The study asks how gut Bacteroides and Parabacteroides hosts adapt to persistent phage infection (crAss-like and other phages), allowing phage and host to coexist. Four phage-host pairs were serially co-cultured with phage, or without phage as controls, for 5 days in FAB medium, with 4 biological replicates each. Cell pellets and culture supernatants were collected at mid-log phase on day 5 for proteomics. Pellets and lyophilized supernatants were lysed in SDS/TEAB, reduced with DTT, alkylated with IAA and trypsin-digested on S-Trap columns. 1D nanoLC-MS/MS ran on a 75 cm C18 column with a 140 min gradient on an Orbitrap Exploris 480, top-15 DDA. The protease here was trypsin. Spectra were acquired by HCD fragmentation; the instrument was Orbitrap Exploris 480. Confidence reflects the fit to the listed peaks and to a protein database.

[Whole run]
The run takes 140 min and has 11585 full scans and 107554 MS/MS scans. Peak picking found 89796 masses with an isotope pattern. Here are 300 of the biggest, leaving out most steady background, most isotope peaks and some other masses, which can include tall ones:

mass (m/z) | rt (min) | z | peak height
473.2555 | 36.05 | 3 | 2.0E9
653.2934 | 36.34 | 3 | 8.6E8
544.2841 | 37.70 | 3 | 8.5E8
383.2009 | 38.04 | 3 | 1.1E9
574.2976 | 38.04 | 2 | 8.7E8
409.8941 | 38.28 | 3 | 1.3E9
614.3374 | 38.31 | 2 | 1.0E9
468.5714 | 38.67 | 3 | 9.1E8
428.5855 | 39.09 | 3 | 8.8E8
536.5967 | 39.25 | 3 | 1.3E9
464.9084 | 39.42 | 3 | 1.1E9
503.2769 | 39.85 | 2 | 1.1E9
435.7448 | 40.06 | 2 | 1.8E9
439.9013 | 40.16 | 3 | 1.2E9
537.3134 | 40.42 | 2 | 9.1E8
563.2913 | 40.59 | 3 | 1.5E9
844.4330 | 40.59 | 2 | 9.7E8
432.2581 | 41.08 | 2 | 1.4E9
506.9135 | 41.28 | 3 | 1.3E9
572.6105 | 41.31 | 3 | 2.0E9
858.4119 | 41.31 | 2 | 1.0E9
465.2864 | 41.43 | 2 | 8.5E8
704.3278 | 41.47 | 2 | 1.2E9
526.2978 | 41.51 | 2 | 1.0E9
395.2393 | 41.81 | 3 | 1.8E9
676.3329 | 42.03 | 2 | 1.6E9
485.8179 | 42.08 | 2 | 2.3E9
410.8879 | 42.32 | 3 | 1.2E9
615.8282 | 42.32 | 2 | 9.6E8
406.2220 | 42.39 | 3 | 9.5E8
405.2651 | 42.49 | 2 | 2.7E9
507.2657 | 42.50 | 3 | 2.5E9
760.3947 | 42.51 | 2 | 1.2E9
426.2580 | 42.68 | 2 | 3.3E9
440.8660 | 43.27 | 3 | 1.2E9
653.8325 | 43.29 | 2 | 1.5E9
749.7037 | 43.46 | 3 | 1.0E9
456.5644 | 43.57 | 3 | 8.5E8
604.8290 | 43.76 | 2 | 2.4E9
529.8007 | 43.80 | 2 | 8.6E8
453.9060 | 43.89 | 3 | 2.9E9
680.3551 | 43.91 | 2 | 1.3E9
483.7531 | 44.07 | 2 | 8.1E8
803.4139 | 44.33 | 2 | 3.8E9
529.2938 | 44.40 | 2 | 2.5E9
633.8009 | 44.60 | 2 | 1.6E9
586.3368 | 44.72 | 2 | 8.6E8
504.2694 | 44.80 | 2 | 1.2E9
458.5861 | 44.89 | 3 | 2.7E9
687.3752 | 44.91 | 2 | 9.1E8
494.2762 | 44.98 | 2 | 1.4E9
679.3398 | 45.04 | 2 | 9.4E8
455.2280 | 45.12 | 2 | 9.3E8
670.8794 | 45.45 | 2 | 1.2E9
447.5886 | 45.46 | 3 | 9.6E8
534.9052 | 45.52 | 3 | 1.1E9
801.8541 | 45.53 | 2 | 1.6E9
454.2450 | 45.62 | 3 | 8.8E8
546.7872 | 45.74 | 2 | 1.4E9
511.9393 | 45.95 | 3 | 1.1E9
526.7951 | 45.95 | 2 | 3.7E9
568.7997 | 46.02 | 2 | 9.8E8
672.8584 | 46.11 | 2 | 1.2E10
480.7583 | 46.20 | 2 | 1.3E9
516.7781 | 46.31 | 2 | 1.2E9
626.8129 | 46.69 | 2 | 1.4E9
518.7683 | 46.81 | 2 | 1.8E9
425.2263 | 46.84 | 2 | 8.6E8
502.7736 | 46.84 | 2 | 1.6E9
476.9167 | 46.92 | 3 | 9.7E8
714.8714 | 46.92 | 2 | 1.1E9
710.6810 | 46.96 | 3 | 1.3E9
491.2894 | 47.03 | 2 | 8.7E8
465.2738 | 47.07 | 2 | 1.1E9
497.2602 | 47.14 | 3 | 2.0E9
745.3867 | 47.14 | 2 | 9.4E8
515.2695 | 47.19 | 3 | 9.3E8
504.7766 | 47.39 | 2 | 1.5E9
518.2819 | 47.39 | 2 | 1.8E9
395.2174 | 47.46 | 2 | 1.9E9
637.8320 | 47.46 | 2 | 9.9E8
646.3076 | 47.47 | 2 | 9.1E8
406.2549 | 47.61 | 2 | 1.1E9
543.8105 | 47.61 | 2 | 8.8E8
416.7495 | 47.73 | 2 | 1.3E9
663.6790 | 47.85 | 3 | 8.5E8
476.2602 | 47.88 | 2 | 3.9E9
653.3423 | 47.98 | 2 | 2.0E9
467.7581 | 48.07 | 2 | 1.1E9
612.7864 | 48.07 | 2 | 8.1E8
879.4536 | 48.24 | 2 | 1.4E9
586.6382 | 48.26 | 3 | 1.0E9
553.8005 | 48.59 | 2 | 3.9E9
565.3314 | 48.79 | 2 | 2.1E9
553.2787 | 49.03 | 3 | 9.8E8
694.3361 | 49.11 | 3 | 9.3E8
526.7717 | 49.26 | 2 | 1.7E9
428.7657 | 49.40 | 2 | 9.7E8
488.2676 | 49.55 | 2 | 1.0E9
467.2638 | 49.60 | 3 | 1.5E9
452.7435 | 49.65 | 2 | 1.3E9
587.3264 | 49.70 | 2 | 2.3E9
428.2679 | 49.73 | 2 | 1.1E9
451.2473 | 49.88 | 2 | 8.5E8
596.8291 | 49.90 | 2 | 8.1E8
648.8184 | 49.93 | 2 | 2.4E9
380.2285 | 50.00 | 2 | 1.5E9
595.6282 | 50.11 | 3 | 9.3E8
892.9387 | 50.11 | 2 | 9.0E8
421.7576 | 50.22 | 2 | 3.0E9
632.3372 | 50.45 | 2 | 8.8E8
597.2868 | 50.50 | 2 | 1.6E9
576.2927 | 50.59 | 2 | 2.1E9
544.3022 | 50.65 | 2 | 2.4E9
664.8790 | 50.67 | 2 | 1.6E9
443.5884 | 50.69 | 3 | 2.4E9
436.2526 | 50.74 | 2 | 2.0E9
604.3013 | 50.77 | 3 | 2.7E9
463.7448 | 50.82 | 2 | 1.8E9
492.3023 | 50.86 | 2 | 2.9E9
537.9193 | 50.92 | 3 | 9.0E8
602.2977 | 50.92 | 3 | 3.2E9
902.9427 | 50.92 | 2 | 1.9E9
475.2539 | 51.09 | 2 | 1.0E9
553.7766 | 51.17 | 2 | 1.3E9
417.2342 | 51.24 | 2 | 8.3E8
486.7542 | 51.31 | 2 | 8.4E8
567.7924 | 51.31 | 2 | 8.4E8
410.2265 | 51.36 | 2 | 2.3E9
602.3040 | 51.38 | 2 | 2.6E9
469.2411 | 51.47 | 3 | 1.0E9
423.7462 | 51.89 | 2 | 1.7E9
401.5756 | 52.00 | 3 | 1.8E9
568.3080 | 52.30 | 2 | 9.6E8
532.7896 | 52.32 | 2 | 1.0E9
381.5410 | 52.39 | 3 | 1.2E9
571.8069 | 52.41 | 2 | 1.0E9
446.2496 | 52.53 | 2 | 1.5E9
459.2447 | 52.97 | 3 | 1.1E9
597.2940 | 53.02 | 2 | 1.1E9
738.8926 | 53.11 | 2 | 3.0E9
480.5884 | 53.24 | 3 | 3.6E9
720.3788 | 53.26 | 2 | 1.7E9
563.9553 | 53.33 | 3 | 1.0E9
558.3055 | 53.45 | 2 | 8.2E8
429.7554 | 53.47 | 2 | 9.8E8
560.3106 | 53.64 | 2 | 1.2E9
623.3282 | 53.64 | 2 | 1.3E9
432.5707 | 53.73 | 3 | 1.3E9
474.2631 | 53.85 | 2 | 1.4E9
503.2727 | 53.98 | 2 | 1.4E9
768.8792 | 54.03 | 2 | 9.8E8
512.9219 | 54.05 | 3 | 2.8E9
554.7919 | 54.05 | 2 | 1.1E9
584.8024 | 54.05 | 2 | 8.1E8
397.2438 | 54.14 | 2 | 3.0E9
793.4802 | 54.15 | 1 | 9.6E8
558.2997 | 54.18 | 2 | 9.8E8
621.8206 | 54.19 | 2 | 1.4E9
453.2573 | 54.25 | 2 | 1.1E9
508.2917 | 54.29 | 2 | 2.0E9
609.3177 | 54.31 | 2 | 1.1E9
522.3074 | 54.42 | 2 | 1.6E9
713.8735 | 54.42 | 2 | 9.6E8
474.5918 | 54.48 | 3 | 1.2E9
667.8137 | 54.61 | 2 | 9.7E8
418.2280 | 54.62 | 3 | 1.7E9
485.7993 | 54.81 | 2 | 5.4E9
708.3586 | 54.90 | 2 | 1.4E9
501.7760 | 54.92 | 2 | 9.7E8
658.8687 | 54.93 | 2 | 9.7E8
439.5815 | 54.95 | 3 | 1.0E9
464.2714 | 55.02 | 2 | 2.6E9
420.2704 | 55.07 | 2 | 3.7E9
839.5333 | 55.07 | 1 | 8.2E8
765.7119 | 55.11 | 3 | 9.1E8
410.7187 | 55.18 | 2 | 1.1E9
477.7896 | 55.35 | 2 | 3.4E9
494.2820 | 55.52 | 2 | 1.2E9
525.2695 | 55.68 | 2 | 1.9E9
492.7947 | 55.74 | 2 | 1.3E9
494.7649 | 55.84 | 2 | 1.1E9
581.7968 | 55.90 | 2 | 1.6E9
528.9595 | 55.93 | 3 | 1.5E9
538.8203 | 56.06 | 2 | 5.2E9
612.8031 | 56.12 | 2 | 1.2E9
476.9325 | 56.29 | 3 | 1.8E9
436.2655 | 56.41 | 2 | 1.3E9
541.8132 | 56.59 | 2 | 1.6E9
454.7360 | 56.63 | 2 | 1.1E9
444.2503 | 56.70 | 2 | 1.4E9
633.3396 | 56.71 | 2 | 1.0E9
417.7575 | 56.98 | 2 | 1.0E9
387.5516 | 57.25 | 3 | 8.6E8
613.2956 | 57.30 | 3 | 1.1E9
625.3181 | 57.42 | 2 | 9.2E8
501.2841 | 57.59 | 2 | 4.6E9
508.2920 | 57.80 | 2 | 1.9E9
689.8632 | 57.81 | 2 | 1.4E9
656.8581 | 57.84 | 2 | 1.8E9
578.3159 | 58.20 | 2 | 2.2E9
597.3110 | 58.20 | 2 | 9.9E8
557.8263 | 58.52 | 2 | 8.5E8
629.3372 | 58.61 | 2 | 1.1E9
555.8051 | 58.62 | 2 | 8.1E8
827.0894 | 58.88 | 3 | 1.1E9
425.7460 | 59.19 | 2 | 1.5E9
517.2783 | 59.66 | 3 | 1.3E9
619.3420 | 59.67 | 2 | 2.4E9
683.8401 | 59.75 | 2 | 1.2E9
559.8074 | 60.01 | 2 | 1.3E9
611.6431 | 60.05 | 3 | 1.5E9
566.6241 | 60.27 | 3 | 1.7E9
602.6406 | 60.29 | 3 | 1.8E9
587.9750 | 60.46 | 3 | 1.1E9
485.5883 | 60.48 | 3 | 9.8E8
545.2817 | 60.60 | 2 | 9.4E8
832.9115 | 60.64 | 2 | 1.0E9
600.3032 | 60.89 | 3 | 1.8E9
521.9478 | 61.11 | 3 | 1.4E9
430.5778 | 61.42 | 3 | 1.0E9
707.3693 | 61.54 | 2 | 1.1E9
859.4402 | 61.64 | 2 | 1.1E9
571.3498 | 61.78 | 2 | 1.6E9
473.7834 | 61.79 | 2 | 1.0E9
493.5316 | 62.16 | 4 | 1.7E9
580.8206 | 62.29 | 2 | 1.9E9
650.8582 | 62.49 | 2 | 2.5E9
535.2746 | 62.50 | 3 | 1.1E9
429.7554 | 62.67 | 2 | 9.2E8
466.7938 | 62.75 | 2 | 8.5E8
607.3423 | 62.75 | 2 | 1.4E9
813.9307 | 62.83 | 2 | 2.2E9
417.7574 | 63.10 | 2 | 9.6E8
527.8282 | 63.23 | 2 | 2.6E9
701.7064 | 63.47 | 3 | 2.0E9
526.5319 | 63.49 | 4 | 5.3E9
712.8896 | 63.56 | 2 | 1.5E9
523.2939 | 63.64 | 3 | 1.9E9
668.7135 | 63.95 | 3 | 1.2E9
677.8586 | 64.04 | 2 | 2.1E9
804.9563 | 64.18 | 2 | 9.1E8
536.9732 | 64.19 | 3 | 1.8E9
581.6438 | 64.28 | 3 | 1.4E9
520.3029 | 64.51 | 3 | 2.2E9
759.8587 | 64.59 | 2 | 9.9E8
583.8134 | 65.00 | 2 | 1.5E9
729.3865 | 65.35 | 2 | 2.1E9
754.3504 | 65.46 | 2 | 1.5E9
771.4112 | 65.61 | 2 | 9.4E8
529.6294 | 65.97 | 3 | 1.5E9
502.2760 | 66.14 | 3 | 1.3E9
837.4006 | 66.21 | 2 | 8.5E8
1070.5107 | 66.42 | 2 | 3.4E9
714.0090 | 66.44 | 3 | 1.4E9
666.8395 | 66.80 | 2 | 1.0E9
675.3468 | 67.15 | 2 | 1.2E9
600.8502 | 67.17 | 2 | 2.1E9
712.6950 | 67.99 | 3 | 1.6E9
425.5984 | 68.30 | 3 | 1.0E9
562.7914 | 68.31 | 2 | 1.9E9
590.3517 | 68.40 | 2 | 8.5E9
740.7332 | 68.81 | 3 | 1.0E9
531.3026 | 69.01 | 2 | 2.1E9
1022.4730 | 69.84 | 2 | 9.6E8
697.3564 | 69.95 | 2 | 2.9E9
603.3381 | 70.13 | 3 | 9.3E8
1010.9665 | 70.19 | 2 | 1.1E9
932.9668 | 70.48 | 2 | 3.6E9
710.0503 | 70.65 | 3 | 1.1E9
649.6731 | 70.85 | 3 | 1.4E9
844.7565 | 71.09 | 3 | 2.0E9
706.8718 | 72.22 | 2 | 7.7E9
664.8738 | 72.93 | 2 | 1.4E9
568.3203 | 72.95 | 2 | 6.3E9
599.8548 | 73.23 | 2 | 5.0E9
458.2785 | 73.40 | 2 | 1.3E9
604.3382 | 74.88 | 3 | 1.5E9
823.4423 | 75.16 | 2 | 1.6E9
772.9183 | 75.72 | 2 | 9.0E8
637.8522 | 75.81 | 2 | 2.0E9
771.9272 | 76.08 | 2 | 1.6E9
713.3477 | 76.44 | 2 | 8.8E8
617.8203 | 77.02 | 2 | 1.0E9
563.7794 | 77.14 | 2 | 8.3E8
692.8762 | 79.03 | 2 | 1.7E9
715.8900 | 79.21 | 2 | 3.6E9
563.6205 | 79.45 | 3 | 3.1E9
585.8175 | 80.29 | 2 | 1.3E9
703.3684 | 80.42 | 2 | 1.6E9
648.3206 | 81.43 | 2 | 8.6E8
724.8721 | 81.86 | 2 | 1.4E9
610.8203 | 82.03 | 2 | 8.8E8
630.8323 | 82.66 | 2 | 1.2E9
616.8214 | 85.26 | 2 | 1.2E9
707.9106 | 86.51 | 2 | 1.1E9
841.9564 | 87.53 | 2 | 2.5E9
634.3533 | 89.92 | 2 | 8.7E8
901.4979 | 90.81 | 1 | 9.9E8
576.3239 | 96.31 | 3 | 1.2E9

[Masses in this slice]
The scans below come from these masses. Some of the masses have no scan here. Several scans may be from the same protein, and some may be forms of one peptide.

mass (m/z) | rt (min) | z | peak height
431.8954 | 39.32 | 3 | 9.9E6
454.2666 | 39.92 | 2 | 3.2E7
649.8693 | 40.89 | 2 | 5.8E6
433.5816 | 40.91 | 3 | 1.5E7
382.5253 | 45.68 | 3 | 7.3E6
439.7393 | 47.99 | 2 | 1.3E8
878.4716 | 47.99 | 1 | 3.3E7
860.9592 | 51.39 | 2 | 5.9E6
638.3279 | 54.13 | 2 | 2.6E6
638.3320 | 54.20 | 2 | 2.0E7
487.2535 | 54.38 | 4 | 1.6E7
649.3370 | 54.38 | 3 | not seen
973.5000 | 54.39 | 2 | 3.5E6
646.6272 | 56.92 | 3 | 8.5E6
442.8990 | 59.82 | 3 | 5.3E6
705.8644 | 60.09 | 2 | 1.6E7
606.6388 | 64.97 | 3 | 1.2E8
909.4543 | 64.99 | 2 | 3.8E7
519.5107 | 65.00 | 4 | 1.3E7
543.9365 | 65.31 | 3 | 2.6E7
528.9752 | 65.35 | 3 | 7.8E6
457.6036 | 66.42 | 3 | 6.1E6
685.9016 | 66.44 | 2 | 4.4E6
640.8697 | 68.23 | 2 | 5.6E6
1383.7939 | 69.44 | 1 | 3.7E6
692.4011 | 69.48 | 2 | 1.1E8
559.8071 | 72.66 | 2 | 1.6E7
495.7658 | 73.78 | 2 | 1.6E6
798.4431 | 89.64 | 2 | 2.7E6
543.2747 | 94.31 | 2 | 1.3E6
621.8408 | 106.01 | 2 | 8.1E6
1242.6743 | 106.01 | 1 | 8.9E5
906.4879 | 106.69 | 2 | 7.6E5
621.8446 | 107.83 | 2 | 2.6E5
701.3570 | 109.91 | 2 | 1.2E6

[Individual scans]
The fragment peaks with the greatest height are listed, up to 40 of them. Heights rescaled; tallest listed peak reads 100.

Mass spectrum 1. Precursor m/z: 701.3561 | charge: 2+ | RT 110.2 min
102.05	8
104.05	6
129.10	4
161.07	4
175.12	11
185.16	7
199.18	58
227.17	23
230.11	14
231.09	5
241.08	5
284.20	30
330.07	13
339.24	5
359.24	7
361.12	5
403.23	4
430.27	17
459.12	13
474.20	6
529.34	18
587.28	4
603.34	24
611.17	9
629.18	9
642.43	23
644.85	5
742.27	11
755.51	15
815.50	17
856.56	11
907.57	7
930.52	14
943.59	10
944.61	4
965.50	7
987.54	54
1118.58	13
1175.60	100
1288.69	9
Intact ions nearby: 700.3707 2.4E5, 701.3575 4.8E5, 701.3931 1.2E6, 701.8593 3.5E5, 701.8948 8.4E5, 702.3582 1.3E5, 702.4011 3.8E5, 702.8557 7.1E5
Candidate: C[+39.9949]GEESTLLVAALR [medium, 70%]
Source protein: Transglutaminase domain-containing protein (DWX27_04220, A0AAQ0LSX1, Bacteroides intestinalis), if the peptide is right
Marked peaks: {"internal LVA": 284.20, "y6": 642.43, "y5": 529.34, "y4": 430.27, "y7": 755.51, "b3": 330.07, "b4": 459.12, "b7-H2O": 742.27, "y1": 175.12, "y8": 856.56, "y9": 943.59, "b6-H2O": 629.18, "imm. E": 102.05, "y3": 359.24}

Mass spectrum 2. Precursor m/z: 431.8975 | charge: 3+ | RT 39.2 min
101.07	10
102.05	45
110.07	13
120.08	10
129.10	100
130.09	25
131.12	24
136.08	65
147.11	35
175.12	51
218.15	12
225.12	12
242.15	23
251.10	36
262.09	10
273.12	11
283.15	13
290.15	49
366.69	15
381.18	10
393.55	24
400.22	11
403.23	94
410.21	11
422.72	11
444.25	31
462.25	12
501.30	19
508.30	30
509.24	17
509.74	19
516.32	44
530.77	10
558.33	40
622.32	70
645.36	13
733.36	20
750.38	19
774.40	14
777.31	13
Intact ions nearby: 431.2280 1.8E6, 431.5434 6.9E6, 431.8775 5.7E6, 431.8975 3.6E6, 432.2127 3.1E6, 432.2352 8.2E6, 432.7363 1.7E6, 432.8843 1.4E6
Candidate: DYKLDRDAVAK [high, 99%]
Source protein: Transglutaminase domain-containing protein (DWX27_04220, A0AAQ0LSX1, Bacteroides intestinalis)
Marked peaks: {"y1-H2O": 129.10, "imm. Y": 136.08, "a2": 251.10, "y1": 147.11, "y8(2+)": 444.25, "y9(2+)": 508.30, "y1-NH3": 130.09, "y10(3+)": 393.55, "internal AVA": 242.15, "y7": 774.40, "y2": 218.15}
Apparently also in the isolation window: M[+15.9949]NKEEELIDR [z=3] - y1 175.12, b2 262.09, y2 290.15, y3 403.23, y4 516.32, y5 645.36, b6 777.31

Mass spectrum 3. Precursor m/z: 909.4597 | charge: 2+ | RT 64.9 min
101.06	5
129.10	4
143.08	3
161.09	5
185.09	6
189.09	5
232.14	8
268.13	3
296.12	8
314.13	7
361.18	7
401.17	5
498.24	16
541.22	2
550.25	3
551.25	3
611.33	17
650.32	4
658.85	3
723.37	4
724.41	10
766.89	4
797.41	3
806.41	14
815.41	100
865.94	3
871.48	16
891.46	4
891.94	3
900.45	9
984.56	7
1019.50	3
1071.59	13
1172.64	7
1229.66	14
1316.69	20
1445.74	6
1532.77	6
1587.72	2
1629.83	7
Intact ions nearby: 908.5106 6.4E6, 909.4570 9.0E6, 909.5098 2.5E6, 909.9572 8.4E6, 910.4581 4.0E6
Candidate: STPSESGTSLFILHEGR [fairly high, 90%]
Source protein: Tetratricopeptide repeat protein (BILFYP9_02970, A0A6N2VXC7, Bacteroides intestinalis)
Marked peaks: {"y15(2+)": 815.41, "y12": 1316.69, "y5": 611.33, "y4": 498.24, "y7": 871.48, "y11": 1229.66, "y15-H2O(2+)": 806.41, "y9": 1071.59, "y6": 724.41, "p-H2O(2+)": 900.45, "y2": 232.14, "internal PSE-H2O": 296.12, "y3": 361.18, "y15": 1629.83, "y8": 984.56, "y10": 1172.64, "internal PSE": 314.13, "y14": 1532.77, "y13": 1445.74, "internal PS": 185.09, "b2": 189.09, "internal PSES": 401.17, "a2": 161.09, "y14(2+)": 766.89, "y13(2+)": 723.37, "y16(2+)": 865.94, "b3-H2O": 268.13, "y12(2+)": 658.85}

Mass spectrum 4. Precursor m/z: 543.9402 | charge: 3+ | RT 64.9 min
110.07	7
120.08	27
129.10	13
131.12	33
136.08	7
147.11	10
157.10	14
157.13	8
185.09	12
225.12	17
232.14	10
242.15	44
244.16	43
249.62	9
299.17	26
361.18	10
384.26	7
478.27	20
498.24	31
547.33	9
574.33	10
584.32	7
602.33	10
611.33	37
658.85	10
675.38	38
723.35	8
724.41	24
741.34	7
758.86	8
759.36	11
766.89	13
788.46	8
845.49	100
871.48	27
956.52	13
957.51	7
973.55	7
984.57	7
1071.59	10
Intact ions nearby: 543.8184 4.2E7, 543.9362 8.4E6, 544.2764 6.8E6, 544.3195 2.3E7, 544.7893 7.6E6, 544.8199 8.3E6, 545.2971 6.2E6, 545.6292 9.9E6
Compared with scan 3, the neutral mass is about 188.11 Da lighter. The peaks in common include that scan's y4, y5, y6, y7, y8, y9, y12(2+) and y14(2+).
Candidate: PSESGTSLFILHEGR [fairly high, 90%]
Source protein: Tetratricopeptide repeat protein (BILFYP9_02970, A0A6N2VXC7, Bacteroides intestinalis)
Marked peaks: {"y5": 611.33, "y4": 498.24, "y7": 871.48, "imm. F": 120.08, "y6": 724.41, "a2": 157.10, "y14(2+)": 766.89, "b2": 185.09, "y3": 361.18, "y12(2+)": 658.85, "y9": 1071.59, "y2": 232.14, "y4(2+)": 249.62, "imm. H": 110.07, "b8-H2O": 741.34, "y8": 984.57}

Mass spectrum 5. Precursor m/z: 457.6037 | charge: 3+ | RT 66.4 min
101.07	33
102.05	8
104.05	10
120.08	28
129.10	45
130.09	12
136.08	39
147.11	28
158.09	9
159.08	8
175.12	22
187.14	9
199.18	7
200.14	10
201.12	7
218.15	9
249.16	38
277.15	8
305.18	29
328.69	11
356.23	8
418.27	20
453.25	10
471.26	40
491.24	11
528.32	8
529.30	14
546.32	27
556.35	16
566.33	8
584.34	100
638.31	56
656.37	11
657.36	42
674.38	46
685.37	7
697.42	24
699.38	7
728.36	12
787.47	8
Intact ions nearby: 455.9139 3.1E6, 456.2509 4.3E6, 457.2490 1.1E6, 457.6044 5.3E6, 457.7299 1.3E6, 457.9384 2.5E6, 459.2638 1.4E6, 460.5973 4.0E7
Candidate: KGGIDLLQQISAK [high, 99%]
Source protein: Transglutaminase domain-containing protein (DWX27_04220, A0AAQ0LSX1, Bacteroides intestinalis)
Marked peaks: {"b6": 584.34, "y6": 674.38, "y1-H2O": 129.10, "y6-NH3": 657.36, "b5": 471.26, "imm. Q": 101.07, "y3": 305.18, "y1": 147.11, "y5": 546.32, "b7": 697.42, "y4": 418.27, "a6": 556.35, "y5-NH3": 529.30, "y1-NH3": 130.09, "y6-H2O": 656.37, "y6-H2O(2+)": 328.69, "y2-H2O": 200.14, "b5-H2O": 453.25, "y2": 218.15, "internal SA": 159.08, "y5-H2O": 528.32, "b6-H2O": 566.33, "b4": 356.23, "y7": 787.47, "y2-NH3": 201.12}

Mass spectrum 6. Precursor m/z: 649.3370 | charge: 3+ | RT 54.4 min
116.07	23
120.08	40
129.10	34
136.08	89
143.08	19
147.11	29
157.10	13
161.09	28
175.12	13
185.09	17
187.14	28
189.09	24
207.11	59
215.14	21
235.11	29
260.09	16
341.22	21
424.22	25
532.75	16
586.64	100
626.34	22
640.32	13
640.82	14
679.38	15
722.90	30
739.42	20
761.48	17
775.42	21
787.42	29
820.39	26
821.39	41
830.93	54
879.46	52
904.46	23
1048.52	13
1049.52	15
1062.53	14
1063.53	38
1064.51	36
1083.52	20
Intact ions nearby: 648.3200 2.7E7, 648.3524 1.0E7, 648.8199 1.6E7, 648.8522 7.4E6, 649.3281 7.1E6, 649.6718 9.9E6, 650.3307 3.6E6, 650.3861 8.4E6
Compared with scan 3, the neutral mass is about 128.08 Da heavier. The peaks in common include scan 3's b2. Moved by the same mass, divided by the ion's charge: that scan's y4 to 626.34 (y5 here), y5 to 739.42 (y6 here), y12(2+) to 722.90 (y13(2+) here), y13(2+) to 787.42 (y14(2+) here), y14(2+) to 830.93 (y15(2+) here).
Candidate: STPSESGTSLFILHEGRK [fairly high, 90%]
Source protein: Tetratricopeptide repeat protein (BILFYP9_02970, A0A6N2VXC7, Bacteroides intestinalis)
Marked peaks: {"y16(3+)": 586.64, "y15(2+)": 830.93, "y16(2+)": 879.46, "imm. F": 120.08, "y1-H2O": 129.10, "y13(2+)": 722.90, "y14(2+)": 787.42, "y1": 147.11, "a2": 161.09, "b2": 189.09, "y5": 626.34, "y6": 739.42, "y12(2+)": 679.38}

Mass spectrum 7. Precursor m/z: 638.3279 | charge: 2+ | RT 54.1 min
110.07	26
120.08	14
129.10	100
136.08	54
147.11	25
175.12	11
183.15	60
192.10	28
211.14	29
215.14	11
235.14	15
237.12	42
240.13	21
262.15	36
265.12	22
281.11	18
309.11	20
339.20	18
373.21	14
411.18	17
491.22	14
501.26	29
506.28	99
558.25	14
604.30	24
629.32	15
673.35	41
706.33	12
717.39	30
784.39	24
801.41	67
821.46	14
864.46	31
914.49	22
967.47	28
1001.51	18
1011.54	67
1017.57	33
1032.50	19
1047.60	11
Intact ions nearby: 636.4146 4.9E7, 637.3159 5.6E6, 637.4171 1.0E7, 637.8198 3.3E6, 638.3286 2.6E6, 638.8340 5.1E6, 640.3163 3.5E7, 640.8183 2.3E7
Candidate: YTPIQSLDNPK [fairly high, 90%]
Source protein: Transglutaminase domain-containing protein (DWX27_04220, A0AAQ0LSX1, Bacteroides intestinalis)
Marked peaks: {"y1-H2O": 129.10, "y9(2+)": 506.28, "y7": 801.41, "y9": 1011.54, "internal PI-CO": 183.15, "imm. Y": 136.08, "a2": 237.12, "y6": 673.35, "internal PI": 211.14, "y1": 147.11, "y8": 914.49, "b2": 265.12, "b9": 1032.50, "internal PIQ": 339.20}

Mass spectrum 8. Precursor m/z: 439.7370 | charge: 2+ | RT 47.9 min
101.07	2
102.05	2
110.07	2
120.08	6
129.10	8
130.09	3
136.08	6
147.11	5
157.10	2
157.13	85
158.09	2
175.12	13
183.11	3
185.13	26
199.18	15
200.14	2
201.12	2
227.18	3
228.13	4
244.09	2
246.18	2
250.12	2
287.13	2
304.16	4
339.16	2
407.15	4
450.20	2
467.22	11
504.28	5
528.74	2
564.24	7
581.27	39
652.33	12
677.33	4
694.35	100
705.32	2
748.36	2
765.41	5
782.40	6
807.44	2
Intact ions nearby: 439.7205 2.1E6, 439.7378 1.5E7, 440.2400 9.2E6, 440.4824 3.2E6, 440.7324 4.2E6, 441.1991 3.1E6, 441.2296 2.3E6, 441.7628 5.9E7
Candidate: AILNYER [fairly high, 90%]
Source protein: Tetratricopeptide repeat protein (BILFYP9_02970, A0A6N2VXC7, Bacteroides intestinalis)
Marked peaks: {"y5": 694.35, "a2": 157.13, "y4": 581.27, "b2": 185.13, "internal IL-CO": 199.18, "y1": 175.12, "y3": 467.22, "y4-NH3": 564.24, "imm. Y": 136.08, "internal ILNY": 504.28, "internal LN": 228.13, "internal NYE": 407.15, "y5-NH3": 677.33, "y2": 304.16, "internal IL": 227.18, "y3-NH3": 450.20, "y6": 807.44, "y2-NH3": 287.13, "y5-NH3(2+)": 339.16, "internal LN-CO": 200.14, "y1-NH3": 158.09, "imm. E": 102.05}

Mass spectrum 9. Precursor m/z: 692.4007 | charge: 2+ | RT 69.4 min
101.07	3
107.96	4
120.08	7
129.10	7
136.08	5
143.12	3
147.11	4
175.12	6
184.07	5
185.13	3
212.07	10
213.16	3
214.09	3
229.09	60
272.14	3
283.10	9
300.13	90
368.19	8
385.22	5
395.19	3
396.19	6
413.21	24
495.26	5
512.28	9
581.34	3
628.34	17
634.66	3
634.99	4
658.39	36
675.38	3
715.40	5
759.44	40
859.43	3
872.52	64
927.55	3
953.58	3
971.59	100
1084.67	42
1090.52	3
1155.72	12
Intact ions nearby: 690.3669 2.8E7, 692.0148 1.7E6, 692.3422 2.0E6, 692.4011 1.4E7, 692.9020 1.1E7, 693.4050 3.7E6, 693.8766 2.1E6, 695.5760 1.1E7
Candidate: NNAIVLTPSVTVR [high, 99%]
Source protein: Tetratricopeptide repeat protein (BILFYP9_02970, A0A6N2VXC7, Bacteroides intestinalis)
Marked peaks: {"y9": 971.59, "b3": 300.13, "y8": 872.52, "b2": 229.09, "y10": 1084.67, "y7": 759.44, "y6": 658.39, "b4": 413.21, "b2-NH3": 212.07, "b3-NH3": 283.10, "b5": 512.28, "b4-NH3": 396.19, "y1": 175.12, "b5-NH3": 495.26, "a4": 385.22, "internal IV": 213.16, "a3": 272.14, "internal AI": 185.13, "y9-H2O": 953.58}

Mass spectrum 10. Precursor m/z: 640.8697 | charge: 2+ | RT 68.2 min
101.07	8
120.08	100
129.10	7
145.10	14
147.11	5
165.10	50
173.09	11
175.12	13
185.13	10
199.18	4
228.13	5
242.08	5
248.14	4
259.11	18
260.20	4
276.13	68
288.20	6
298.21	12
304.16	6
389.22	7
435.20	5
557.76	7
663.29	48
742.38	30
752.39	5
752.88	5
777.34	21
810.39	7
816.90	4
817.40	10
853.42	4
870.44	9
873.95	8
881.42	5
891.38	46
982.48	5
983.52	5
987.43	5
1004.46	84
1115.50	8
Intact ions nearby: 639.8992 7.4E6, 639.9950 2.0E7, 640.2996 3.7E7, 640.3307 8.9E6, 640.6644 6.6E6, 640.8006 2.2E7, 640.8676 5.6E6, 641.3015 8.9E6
Candidate: ALLIQPGNADIR [fairly high, 90%]
Source protein: Tetratricopeptide repeat protein (BILFYP9_02970, A0A6N2VXC7, Bacteroides intestinalis)
Marked peaks: {"y7": 742.38, "y1": 175.12, "b3": 298.21, "b2": 185.13, "y8": 870.44, "imm. Q": 101.07, "y2": 288.20, "y9": 983.52, "y8-NH3": 853.42}
Apparently also in the isolation window: FQLNNPMMER [z=2] - b2 276.13, y2 304.16, b3 389.22, y3 435.20, y5 663.29, y6 777.34, y7 891.38, y8 1004.46

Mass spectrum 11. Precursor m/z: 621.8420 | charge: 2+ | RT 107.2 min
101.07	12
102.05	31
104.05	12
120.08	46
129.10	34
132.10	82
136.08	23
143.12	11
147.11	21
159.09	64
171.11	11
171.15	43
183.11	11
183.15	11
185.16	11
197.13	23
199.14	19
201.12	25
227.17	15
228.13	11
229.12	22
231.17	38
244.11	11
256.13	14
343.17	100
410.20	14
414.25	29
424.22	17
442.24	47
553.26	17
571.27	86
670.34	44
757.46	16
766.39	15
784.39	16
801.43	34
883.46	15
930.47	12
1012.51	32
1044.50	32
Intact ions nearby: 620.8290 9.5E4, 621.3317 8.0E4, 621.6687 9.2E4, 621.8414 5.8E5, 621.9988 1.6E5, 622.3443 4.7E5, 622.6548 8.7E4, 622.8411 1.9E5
Candidate: VGWVPASSVEVI [high, 99%]
Source protein: Tetratricopeptide repeat protein (BILFYP9_02970, A0A6N2VXC7, Bacteroides intestinalis)
Marked peaks: {"b3": 343.17, "internal PASSVE": 571.27, "y1": 132.10, "imm. W": 159.09, "b4": 442.24, "y2": 231.17, "a2": 129.10, "y8": 801.43, "b10": 1012.51, "imm. E": 102.05, "a4": 414.25, "internal VE-CO": 201.12, "internal VP": 197.13, "internal VE": 229.12, "b8": 784.39, "b8-H2O": 766.39, "b9": 883.46, "internal PAS": 256.13, "internal GW": 244.11}

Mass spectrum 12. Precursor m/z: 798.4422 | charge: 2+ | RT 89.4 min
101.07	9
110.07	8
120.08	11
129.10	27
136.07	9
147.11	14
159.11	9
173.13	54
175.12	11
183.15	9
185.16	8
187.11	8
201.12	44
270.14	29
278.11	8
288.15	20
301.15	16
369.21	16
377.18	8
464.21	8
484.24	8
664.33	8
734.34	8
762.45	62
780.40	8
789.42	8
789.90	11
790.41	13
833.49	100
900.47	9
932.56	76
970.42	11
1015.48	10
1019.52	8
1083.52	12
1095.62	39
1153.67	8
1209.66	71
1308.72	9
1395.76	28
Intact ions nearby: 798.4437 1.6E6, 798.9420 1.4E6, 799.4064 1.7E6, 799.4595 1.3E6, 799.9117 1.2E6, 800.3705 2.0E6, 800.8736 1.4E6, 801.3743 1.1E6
Candidate: TVSVNYVAPYLLTR [fairly high, 95%]; TVSVNYLGPYLLTR [very low, 5%]
Source protein: General stress protein 39 (ydaD, A0A6N2RA52, Bacteroides intestinalis)
Marked peaks, assuming the first: {"y7": 833.49, "y8": 932.56, "y10": 1209.66, "y6": 762.45, "a2": 173.13, "b2": 201.12, "y9": 1095.62, "b3-H2O": 270.14, "y12": 1395.76, "b3": 288.15, "internal SVN": 301.15, "b4-H2O": 369.21, "y1": 175.12, "y11": 1308.72, "imm. Y": 136.07, "internal VS-CO": 159.11, "internal VNY": 377.18, "internal SVNY": 464.21, "b6": 664.33, "internal VS": 187.11, "internal NY": 278.11, "b5-NH3": 484.24}

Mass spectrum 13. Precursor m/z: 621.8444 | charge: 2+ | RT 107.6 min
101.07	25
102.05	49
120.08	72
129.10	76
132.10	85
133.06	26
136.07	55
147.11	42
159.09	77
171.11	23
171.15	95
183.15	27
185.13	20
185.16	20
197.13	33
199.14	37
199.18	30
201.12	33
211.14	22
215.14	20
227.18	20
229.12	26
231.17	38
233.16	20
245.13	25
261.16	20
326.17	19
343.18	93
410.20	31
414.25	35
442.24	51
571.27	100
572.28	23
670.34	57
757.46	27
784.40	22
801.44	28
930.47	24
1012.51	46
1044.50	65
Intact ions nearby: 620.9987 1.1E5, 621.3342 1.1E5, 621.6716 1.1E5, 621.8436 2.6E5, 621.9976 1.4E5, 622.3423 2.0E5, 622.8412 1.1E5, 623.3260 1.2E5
The same precursor as scan 11 and at about the same time. Shared peaks include that scan's b3, b4, b8, b10, y1, y2 and y8.
Candidate: VGWVPASSVEVI [fairly high, 90%]
Source protein: Tetratricopeptide repeat protein (BILFYP9_02970, A0A6N2VXC7, Bacteroides intestinalis)
Marked peaks: {"internal PASSVE": 571.27, "b3": 343.18, "y1": 132.10, "imm. W": 159.09, "a2": 129.10, "b4": 442.24, "imm. E": 102.05, "b10": 1012.51, "y2": 231.17, "a4": 414.25, "y8": 801.44, "b8": 784.40}

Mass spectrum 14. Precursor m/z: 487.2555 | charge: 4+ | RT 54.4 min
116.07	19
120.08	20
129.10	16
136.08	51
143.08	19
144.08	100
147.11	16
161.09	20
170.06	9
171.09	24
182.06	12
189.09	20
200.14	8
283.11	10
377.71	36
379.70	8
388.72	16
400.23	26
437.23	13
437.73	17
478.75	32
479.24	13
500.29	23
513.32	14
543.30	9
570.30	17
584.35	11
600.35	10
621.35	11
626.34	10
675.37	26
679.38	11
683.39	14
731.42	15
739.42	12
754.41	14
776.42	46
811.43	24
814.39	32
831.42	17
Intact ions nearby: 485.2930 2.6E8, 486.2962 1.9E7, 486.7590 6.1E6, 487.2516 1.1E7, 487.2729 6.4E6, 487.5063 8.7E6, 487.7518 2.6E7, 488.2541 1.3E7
The same neutral mass as scan 6, at another charge and at about the same time. Shared peaks include that scan's b2, y1, y5, y6 and y12(2+).
Candidate: STPSESGTSLFILHEGRK [fairly high, 90%]
Source protein: Tetratricopeptide repeat protein (BILFYP9_02970, A0A6N2VXC7, Bacteroides intestinalis)
Marked peaks: {"y8(2+)": 500.29, "b2": 189.09, "a2": 161.09, "imm. F": 120.08, "y1-H2O": 129.10, "y1": 147.11, "y6": 739.42, "y12(2+)": 679.38, "y10(2+)": 600.35, "y5": 626.34}

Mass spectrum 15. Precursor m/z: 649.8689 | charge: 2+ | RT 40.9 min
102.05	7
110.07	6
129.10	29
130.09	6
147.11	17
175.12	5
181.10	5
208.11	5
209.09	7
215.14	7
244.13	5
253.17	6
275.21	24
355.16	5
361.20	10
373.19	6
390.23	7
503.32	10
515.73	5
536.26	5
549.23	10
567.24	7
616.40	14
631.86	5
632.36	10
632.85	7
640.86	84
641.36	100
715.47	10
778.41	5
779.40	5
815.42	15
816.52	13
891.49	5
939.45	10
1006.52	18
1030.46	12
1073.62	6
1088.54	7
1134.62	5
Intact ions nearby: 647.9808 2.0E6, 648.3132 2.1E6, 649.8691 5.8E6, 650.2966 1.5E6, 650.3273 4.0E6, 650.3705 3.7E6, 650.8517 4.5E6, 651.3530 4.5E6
Candidate: QPEQTVILDKK [high, 99%]
Source protein: Transglutaminase domain-containing protein (DWX27_04220, A0AAQ0LSX1, Bacteroides intestinalis)
Marked peaks: {"p-NH3(2+)": 641.36, "p-H2O(2+)": 640.86, "y1-H2O": 129.10, "y2": 275.21, "b9-H2O": 1006.52, "y1": 147.11, "y5": 616.40, "y7": 816.52, "y4": 503.32, "y6": 715.47, "b2-NH3": 209.09, "y3": 390.23, "imm. E": 102.05, "b5-NH3": 567.24, "y9": 1073.62, "y1-NH3": 130.09, "b8-H2O": 891.49, "b7-H2O": 778.41, "b3": 355.16, "b2-H2O": 208.11, "internal DK": 244.13, "b10-H2O": 1134.62, "b7-NH3": 779.40}

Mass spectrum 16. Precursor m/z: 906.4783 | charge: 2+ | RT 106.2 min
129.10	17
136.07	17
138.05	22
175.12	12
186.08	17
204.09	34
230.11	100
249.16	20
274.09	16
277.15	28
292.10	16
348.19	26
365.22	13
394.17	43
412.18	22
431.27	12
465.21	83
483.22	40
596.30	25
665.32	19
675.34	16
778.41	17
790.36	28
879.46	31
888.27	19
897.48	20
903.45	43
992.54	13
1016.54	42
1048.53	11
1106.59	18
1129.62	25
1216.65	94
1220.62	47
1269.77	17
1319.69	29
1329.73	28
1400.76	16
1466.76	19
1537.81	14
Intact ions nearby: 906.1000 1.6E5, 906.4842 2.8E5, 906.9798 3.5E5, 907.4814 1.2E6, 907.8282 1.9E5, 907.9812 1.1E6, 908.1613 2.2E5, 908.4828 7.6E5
Candidate: [-17.0265]-QGAATAISLLLDEDAGKR [high, 99%]
Source protein: General stress protein 39 (ydaD, A0A6N2RA52, Bacteroides intestinalis)
Marked peaks: {"y11": 1216.65, "b6-H2O": 465.21, "y8": 903.45, "b5-H2O": 394.17, "y9": 1016.54, "b6": 483.22, "y7": 790.36, "y12": 1329.73, "b7": 596.30, "y10": 1129.62, "b5": 412.18, "p-H2O(2+)": 897.48, "b8-H2O": 665.32, "b9-H2O": 778.41, "y13": 1400.76, "y6": 675.34, "y4": 431.27, "y1": 175.12}

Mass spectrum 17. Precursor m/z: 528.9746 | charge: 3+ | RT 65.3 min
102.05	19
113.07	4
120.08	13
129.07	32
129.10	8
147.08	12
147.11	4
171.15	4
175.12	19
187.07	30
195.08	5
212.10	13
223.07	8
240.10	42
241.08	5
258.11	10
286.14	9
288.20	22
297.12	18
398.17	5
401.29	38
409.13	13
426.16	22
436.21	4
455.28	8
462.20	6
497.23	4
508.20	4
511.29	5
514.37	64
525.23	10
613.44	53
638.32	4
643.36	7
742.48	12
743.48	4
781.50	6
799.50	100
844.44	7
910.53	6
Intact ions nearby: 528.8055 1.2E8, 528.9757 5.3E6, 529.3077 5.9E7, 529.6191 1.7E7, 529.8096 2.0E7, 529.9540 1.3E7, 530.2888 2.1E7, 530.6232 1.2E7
Candidate: KLVLLFPNQEQAGK [low, 60%]
Source protein: Transglutaminase domain-containing protein (DWX27_04220, A0AAQ0LSX1, Bacteroides intestinalis), if the peptide is right
Marked peaks: {"imm. E": 102.05, "imm. F": 120.08, "y1-H2O": 129.10, "y1": 147.11, "y8(2+)": 436.21}
Apparently also in the isolation window: EQGEVLLLR [z=2] - y1 175.12, b2 258.11, y2 288.20, y3 401.29, y4 514.37, y5 613.44, y6 742.48, y7 799.50

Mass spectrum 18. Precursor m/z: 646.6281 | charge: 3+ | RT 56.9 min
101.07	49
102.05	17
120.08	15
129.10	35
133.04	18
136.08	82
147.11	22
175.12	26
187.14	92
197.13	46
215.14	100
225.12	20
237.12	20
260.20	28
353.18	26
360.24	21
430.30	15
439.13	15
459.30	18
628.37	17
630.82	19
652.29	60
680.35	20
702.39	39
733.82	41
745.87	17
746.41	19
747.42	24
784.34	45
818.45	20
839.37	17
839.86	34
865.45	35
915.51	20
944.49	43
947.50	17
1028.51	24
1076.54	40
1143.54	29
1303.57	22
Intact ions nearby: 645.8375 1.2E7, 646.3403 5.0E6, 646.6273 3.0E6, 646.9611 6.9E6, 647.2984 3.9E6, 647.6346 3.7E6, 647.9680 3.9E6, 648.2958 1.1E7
Candidate: ELQTYC[+57.0215]DYYNEVGKR [high, 99%]
Source protein: Inosose dehydratase (iolE, A0A6N2WUJ8, Bacteroides intestinalis)
Marked peaks: {"a2": 215.14, "imm. Y": 136.08, "y10(2+)": 652.29, "imm. Q": 101.07, "y12(2+)": 784.34, "y11(2+)": 733.82, "y6": 702.39, "y7": 865.45, "y13-NH3(2+)": 839.86, "y9": 1143.54, "y1": 175.12, "b3-H2O": 353.18, "y8": 1028.51, "y10": 1303.57, "y3": 360.24, "b2-H2O": 225.12, "imm. C(cam)": 133.04, "y4": 459.30, "a1": 102.05, "y13-H2O(2+)": 839.37, "internal YC[+57.0215]D": 439.13}

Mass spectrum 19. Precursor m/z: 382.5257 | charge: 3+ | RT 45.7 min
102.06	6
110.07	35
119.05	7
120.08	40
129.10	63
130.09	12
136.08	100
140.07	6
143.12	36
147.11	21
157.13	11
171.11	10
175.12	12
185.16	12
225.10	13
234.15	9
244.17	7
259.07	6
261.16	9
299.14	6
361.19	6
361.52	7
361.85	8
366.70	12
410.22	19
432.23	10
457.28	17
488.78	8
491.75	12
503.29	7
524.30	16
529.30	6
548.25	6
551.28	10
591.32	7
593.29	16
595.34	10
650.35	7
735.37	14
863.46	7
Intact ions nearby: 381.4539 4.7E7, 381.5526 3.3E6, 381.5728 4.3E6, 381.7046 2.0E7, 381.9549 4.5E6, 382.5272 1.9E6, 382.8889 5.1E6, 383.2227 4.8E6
Candidate: YYSHFTISK [high, 99%]
Source protein: Transglutaminase domain-containing protein (DWX27_04220, A0AAQ0LSX1, Bacteroides intestinalis)
Marked peaks: {"imm. Y": 136.08, "y1-H2O": 129.10, "imm. F": 120.08, "imm. H": 110.07, "y1": 147.11, "y7(2+)": 410.22, "internal SH": 225.10, "y1-NH3": 130.09, "y8(2+)": 491.75, "y6(2+)": 366.70, "y5": 595.34, "y2": 234.15, "a2": 299.14}

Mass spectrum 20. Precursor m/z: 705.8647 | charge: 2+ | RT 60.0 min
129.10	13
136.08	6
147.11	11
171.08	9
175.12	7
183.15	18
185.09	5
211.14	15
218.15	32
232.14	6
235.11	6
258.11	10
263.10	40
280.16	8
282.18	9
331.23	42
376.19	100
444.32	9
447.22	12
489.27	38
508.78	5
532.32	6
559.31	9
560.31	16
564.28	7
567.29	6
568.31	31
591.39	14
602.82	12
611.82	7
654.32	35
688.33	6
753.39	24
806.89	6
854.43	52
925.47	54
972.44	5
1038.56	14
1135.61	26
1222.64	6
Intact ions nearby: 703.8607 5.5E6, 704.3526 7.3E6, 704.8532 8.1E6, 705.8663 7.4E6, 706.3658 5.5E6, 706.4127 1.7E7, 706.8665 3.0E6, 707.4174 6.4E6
Candidate: TSSPLATVSTAYGR [high, 99%]
Source protein: Transglutaminase domain-containing protein (DWX27_04220, A0AAQ0LSX1, Bacteroides intestinalis)
Marked peaks: {"y9": 925.47, "y8": 854.43, "y6": 654.32, "y11(2+)": 568.31, "y11": 1135.61, "y7": 753.39, "internal PL-CO": 183.15, "internal PL": 211.14, "y10": 1038.56, "y12-H2O(2+)": 602.82, "b3-H2O": 258.11, "y11-H2O(2+)": 559.31, "b2-H2O": 171.08, "internal PLA": 282.18, "y12(2+)": 611.82, "y1": 175.12, "y5": 567.29, "internal AY": 235.11, "imm. Y": 136.08, "y12": 1222.64, "y2": 232.14, "internal SP": 185.09}

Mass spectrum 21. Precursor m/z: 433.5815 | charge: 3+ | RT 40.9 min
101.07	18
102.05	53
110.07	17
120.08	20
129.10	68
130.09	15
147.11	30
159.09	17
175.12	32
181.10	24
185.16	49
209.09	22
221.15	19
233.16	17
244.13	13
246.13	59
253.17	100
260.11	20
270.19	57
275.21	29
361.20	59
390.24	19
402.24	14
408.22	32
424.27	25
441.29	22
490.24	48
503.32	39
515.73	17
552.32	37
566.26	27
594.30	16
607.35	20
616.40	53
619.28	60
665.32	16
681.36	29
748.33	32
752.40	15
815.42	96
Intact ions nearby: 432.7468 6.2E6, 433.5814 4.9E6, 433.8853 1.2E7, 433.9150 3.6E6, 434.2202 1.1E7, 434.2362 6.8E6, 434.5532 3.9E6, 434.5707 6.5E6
The same neutral mass as scan 15, at another charge and at about the same time. The peaks in common include that scan's y1, y2, y3, y4 and y5.
Candidate: QPEQTVILDKK [high, 99%]
Source protein: Transglutaminase domain-containing protein (DWX27_04220, A0AAQ0LSX1, Bacteroides intestinalis)
Marked peaks: {"y1-H2O": 129.10, "imm. E": 102.05, "y5": 616.40, "y4": 503.32, "y1": 147.11, "y2": 275.21, "b5-H2O": 566.26, "b2-NH3": 209.09, "y3": 390.24, "a1": 101.07, "b6-H2O": 665.32, "y1-NH3": 130.09}
Apparently also in the isolation window: LRPGQEEEWR [z=3] - y1 175.12, b2 270.19, y2 361.20, b4 424.27, y3 490.24, b5 552.32, y4 619.28, b6 681.36, y5 748.33

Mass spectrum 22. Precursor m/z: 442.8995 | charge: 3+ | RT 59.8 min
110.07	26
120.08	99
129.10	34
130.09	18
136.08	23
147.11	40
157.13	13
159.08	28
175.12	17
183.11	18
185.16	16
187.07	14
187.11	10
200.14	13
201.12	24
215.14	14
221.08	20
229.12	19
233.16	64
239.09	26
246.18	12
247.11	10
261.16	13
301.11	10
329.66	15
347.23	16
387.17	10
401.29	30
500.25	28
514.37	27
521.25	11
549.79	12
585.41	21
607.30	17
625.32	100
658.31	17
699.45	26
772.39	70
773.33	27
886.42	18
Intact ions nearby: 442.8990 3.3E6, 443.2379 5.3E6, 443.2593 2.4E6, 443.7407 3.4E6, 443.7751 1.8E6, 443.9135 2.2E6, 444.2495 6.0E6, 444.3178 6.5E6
Candidate: LDVLIDHMQSR [high, 99%]
Source protein: Transglutaminase domain-containing protein (DWX27_04220, A0AAQ0LSX1, Bacteroides intestinalis)
Marked peaks: {"y8(2+)": 500.25, "y6": 773.33, "imm. H": 110.07, "a2": 201.12, "b2": 229.12, "y7": 886.42, "y10(2+)": 607.30, "y5": 658.31, "y1": 175.12, "y5(2+)": 329.66, "y9(2+)": 549.79, "y4": 521.25, "y6(2+)": 387.17}
Apparently also in the isolation window: DANAIIIR [z=2] - b2 187.07, b3 301.11, y3 401.29, y4 514.37, y5 585.41, y6 699.45

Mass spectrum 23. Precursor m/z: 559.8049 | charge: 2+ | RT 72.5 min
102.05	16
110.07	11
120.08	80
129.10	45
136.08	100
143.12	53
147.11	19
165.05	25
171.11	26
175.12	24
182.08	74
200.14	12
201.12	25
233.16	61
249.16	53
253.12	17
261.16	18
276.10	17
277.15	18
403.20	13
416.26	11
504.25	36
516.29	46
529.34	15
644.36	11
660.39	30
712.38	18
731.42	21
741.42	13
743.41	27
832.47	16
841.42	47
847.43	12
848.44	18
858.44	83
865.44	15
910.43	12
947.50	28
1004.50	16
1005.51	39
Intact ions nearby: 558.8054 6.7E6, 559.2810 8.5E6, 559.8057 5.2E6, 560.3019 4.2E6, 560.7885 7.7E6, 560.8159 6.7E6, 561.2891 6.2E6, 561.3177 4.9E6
Candidate: IFDNILNNR [fairly high, 90%]
Source protein: Anthranilate phosphoribosyltransferase (trpD, A0A414L3V9, Bacteroides intestinalis)
Marked peaks: {"y7": 858.44, "imm. F": 120.08, "a2": 233.16, "y7-NH3": 841.42, "y4": 516.29, "y8": 1005.51, "y6": 743.41, "y1": 175.12, "b2": 261.16, "y3": 403.20}
Apparently also in the isolation window: GLDTAMLLQR [z=2] - b2 171.11, y3 416.26, y4 529.34, y5 660.39, y6 731.42, y7 832.47, y8 947.50

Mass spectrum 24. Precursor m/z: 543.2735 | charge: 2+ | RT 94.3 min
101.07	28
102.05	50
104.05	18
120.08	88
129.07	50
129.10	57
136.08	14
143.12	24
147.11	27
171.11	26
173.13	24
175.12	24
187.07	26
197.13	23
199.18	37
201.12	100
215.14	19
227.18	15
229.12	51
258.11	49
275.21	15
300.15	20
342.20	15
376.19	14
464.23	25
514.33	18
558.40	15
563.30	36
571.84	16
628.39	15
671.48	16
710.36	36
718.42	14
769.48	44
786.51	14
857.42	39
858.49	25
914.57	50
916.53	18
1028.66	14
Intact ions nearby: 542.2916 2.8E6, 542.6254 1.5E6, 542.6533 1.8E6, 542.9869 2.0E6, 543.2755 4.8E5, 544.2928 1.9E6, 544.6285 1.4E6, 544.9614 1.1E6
Candidate: DIFFVSMAR [fairly high, 90%]
Source protein: Transglutaminase domain-containing protein (DWX27_04220, A0AAQ0LSX1, Bacteroides intestinalis)
Marked peaks: {"a2": 201.12, "imm. F": 120.08, "b2": 229.12, "y6": 710.36, "y5": 563.30, "y4": 464.23, "y1": 175.12, "imm. M": 104.05, "b3": 376.19}
Apparently also in the isolation window: AGEIIDLGADLGIIKK [z=3] - b2 129.07, y1 147.11, b3 258.11, y2 275.21, y5 558.40, y6 671.48, y7 786.51, y9 914.57

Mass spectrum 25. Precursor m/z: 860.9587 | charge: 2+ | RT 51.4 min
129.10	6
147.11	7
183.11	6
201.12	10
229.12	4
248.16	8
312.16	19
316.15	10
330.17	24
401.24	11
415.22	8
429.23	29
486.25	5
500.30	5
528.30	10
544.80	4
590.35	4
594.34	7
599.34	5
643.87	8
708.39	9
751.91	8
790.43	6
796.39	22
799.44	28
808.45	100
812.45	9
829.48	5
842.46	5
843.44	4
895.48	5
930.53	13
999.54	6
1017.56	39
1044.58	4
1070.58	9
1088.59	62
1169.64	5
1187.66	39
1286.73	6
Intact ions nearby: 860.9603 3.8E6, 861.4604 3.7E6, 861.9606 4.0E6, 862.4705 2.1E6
Candidate: LQEVVASTM[+15.9949]VGGATLTK [very low, 35%]; LSDLGLPEHITSYFK isolated at M+1 [very low, 25%]
Source protein: Malate dehydrogenase (mdh, A6L903, Parabacteroides distasonis), if the peptide is right
Marked peaks, assuming the first: {"y12-CH4SO": 1088.59, "y11-CH4SO": 1017.56, "y13-CH4SO": 1187.66, "y10-CH4SO": 930.53, "y2": 248.16, "y1": 147.11, "y1-H2O": 129.10, "y14-CH4SO": 1286.73, "y9-CH4SO": 829.48, "y6": 590.35}

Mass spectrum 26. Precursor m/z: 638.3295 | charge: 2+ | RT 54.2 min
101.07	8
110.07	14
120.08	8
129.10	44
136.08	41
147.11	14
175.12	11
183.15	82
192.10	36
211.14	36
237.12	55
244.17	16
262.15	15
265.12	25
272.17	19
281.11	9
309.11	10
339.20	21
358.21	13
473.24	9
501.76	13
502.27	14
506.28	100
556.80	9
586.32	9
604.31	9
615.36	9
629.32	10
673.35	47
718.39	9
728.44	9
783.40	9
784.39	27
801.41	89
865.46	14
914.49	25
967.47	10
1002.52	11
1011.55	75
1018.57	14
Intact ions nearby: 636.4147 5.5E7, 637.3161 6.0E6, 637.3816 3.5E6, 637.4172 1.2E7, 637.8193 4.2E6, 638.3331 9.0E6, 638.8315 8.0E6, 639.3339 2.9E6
The same precursor as scan 7 and at about the same time. Recurring here: scan 7's b2, y1, y6, y7, y8, y9 and y9(2+).
Candidate: YTPIQSLDNPK [high, 99%]
Source protein: Transglutaminase domain-containing protein (DWX27_04220, A0AAQ0LSX1, Bacteroides intestinalis)
Marked peaks: {"y9(2+)": 506.28, "y7": 801.41, "internal PI-CO": 183.15, "y9": 1011.55, "a2": 237.12, "y6": 673.35, "y1-H2O": 129.10, "imm. Y": 136.08, "internal PI": 211.14, "y7-NH3": 784.39, "b2": 265.12, "y8": 914.49, "internal PIQ": 339.20, "y2": 244.17, "y1": 147.11, "y3": 358.21, "p-H2O(2+)": 629.32, "y10(2+)": 556.80, "y4": 473.24, "y7-H2O": 783.40, "y5": 586.32, "imm. Q": 101.07}

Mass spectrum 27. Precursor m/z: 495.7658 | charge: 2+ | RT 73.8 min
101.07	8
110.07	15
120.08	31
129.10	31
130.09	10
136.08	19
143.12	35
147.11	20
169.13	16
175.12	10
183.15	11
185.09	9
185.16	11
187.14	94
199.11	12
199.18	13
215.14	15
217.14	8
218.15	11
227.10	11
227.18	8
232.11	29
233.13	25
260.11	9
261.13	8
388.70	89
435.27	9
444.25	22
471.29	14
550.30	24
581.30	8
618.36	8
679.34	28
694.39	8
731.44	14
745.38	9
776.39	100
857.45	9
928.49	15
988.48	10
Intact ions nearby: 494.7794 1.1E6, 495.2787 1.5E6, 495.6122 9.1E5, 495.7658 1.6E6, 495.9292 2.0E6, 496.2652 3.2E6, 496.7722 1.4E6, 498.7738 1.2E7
Candidate: TIPEDLFR [high, 99%]
Source protein: Transglutaminase domain-containing protein (DWX27_04220, A0AAQ0LSX1, Bacteroides intestinalis)
Marked peaks: {"y6": 776.39, "a2": 187.14, "y6(2+)": 388.70, "imm. F": 120.08, "y5": 679.34, "y4": 550.30, "b2": 215.14, "internal PE-CO": 199.11, "internal PE": 227.10, "y1": 175.12, "y3": 435.27}
Apparently also in the isolation window: M[+15.9949]ISPLAYIHPEAK [z=3] - y1 147.11, y2 218.15, b2 261.13, y4 444.25, y5 581.30, y6 694.39, y7 857.45, y8 928.49

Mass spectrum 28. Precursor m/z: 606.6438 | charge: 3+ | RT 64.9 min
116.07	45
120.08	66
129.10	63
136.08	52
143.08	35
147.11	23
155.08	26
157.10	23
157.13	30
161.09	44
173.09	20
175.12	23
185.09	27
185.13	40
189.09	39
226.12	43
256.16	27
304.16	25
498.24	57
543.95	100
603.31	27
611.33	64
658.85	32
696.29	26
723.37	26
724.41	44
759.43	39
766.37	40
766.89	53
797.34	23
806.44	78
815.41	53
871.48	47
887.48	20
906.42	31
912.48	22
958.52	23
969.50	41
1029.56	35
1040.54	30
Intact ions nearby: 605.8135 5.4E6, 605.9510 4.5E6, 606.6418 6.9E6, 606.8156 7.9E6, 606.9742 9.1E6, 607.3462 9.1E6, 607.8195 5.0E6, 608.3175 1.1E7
Same neutral mass as scan 3, at another charge and at about the same time. Recurring here: that scan's y4, y5, y6, y7, y12(2+), y13(2+), y14(2+) and y15(2+).
Candidate: STPSESGTSLFILHEGR [fairly high, 90%]
Source protein: Tetratricopeptide repeat protein (BILFYP9_02970, A0A6N2VXC7, Bacteroides intestinalis)
Marked peaks: {"y15(3+)": 543.95, "imm. F": 120.08, "y5": 611.33, "y4": 498.24, "y14(2+)": 766.89, "y15(2+)": 815.41, "y7": 871.48, "a2": 161.09, "y6": 724.41, "b2": 189.09, "y12(2+)": 658.85, "y13(2+)": 723.37, "y1": 175.12}
Apparently also in the isolation window: LAAAQAAIEDLK [z=2] - y1 147.11, b2 185.13, b3 256.16, y7 759.43, y8 887.48, y9 958.52, y10 1029.56

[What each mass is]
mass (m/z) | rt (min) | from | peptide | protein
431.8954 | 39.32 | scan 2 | DYKLDRDAVAK | Transglutaminase domain-containing protein (A0AAQ0LSX1)
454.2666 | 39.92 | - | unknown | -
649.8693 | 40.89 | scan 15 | QPEQTVILDKK | Transglutaminase domain-containing protein (A0AAQ0LSX1)
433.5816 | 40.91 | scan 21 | QPEQTVILDKK | Transglutaminase domain-containing protein (A0AAQ0LSX1)
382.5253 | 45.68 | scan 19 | YYSHFTISK | Transglutaminase domain-containing protein (A0AAQ0LSX1)
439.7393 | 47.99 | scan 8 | AILNYER | Tetratricopeptide repeat protein (A0A6N2VXC7)
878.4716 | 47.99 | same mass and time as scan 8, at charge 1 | AILNYER | Tetratricopeptide repeat protein (A0A6N2VXC7)
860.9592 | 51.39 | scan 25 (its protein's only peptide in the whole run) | LQEVVASTM[+15.9949]VGGATLTK (only a guess) | mdh, if the peptide is right (rests on one peptide)
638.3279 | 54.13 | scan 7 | YTPIQSLDNPK | Transglutaminase domain-containing protein (A0AAQ0LSX1)
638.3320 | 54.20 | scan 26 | YTPIQSLDNPK | Transglutaminase domain-containing protein (A0AAQ0LSX1)
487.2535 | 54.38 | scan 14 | STPSESGTSLFILHEGRK | Tetratricopeptide repeat protein (A0A6N2VXC7)
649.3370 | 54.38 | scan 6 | STPSESGTSLFILHEGRK | Tetratricopeptide repeat protein (A0A6N2VXC7)
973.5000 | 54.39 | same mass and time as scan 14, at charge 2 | STPSESGTSLFILHEGRK | Tetratricopeptide repeat protein (A0A6N2VXC7)
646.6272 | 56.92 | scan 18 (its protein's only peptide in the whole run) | ELQTYC[+57.0215]DYYNEVGKR | iolE (rests on one peptide)
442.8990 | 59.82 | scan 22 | LDVLIDHMQSR | Transglutaminase domain-containing protein (A0AAQ0LSX1)
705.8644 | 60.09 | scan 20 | TSSPLATVSTAYGR | Transglutaminase domain-containing protein (A0AAQ0LSX1)
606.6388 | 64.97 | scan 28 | STPSESGTSLFILHEGR | Tetratricopeptide repeat protein (A0A6N2VXC7)
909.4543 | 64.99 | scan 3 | STPSESGTSLFILHEGR | Tetratricopeptide repeat protein (A0A6N2VXC7)
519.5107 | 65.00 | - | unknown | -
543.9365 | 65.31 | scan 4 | PSESGTSLFILHEGR | Tetratricopeptide repeat protein (A0A6N2VXC7)
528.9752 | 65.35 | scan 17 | KLVLLFPNQEQAGK (uncertain) | Transglutaminase domain-containing protein (A0AAQ0LSX1), if the peptide is right
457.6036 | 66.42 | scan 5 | KGGIDLLQQISAK | Transglutaminase domain-containing protein (A0AAQ0LSX1)
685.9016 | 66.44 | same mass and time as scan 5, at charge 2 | KGGIDLLQQISAK | Transglutaminase domain-containing protein (A0AAQ0LSX1)
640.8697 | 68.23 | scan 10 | ALLIQPGNADIR | Tetratricopeptide repeat protein (A0A6N2VXC7)
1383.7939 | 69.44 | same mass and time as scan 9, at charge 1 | NNAIVLTPSVTVR | Tetratricopeptide repeat protein (A0A6N2VXC7)
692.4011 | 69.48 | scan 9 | NNAIVLTPSVTVR | Tetratricopeptide repeat protein (A0A6N2VXC7)
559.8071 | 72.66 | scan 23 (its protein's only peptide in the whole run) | IFDNILNNR | trpD (rests on one peptide)
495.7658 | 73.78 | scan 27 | TIPEDLFR | Transglutaminase domain-containing protein (A0AAQ0LSX1)
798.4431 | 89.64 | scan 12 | TVSVNYVAPYLLTR | ydaD
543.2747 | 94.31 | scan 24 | DIFFVSMAR | Transglutaminase domain-containing protein (A0AAQ0LSX1)
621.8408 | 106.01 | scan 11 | VGWVPASSVEVI | Tetratricopeptide repeat protein (A0A6N2VXC7)
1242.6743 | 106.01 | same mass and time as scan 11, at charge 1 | VGWVPASSVEVI | Tetratricopeptide repeat protein (A0A6N2VXC7)
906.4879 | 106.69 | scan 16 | [-17.0265]-QGAATAISLLLDEDAGKR | ydaD
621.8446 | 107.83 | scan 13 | VGWVPASSVEVI | Tetratricopeptide repeat protein (A0A6N2VXC7)
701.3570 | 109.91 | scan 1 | C[+39.9949]GEESTLLVAALR (uncertain) | Transglutaminase domain-containing protein (A0AAQ0LSX1), if the peptide is right

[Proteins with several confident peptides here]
- Scans 2, 5, 7, 15, 19, 20, 21, 22, 24, 26 and 27: 9 peptides of Transglutaminase domain-containing protein (DWX27_04220, A0AAQ0LSX1, Bacteroides intestinalis). These scans cover residues 107-114, 171-184, 362-372, 433-443, 469-481, 488-498, 585-593 and 638-657 of its 887 residues. Scans 1 and 17 may belong here too.
- Scans 3, 4, 6, 8, 9, 10, 11, 13, 14 and 28: 7 peptides of Tetratricopeptide repeat protein (BILFYP9_02970, A0A6N2VXC7, Bacteroides intestinalis). These scans cover residues 102-120, 217-247 and 268-279 of its 279 residues.
- Scans 12 and 16: 2 peptides of General stress protein 39 (ydaD, A0A6N2RA52, Bacteroides intestinalis). These scans cover residues 107-120 and 226-243 of its 281 residues.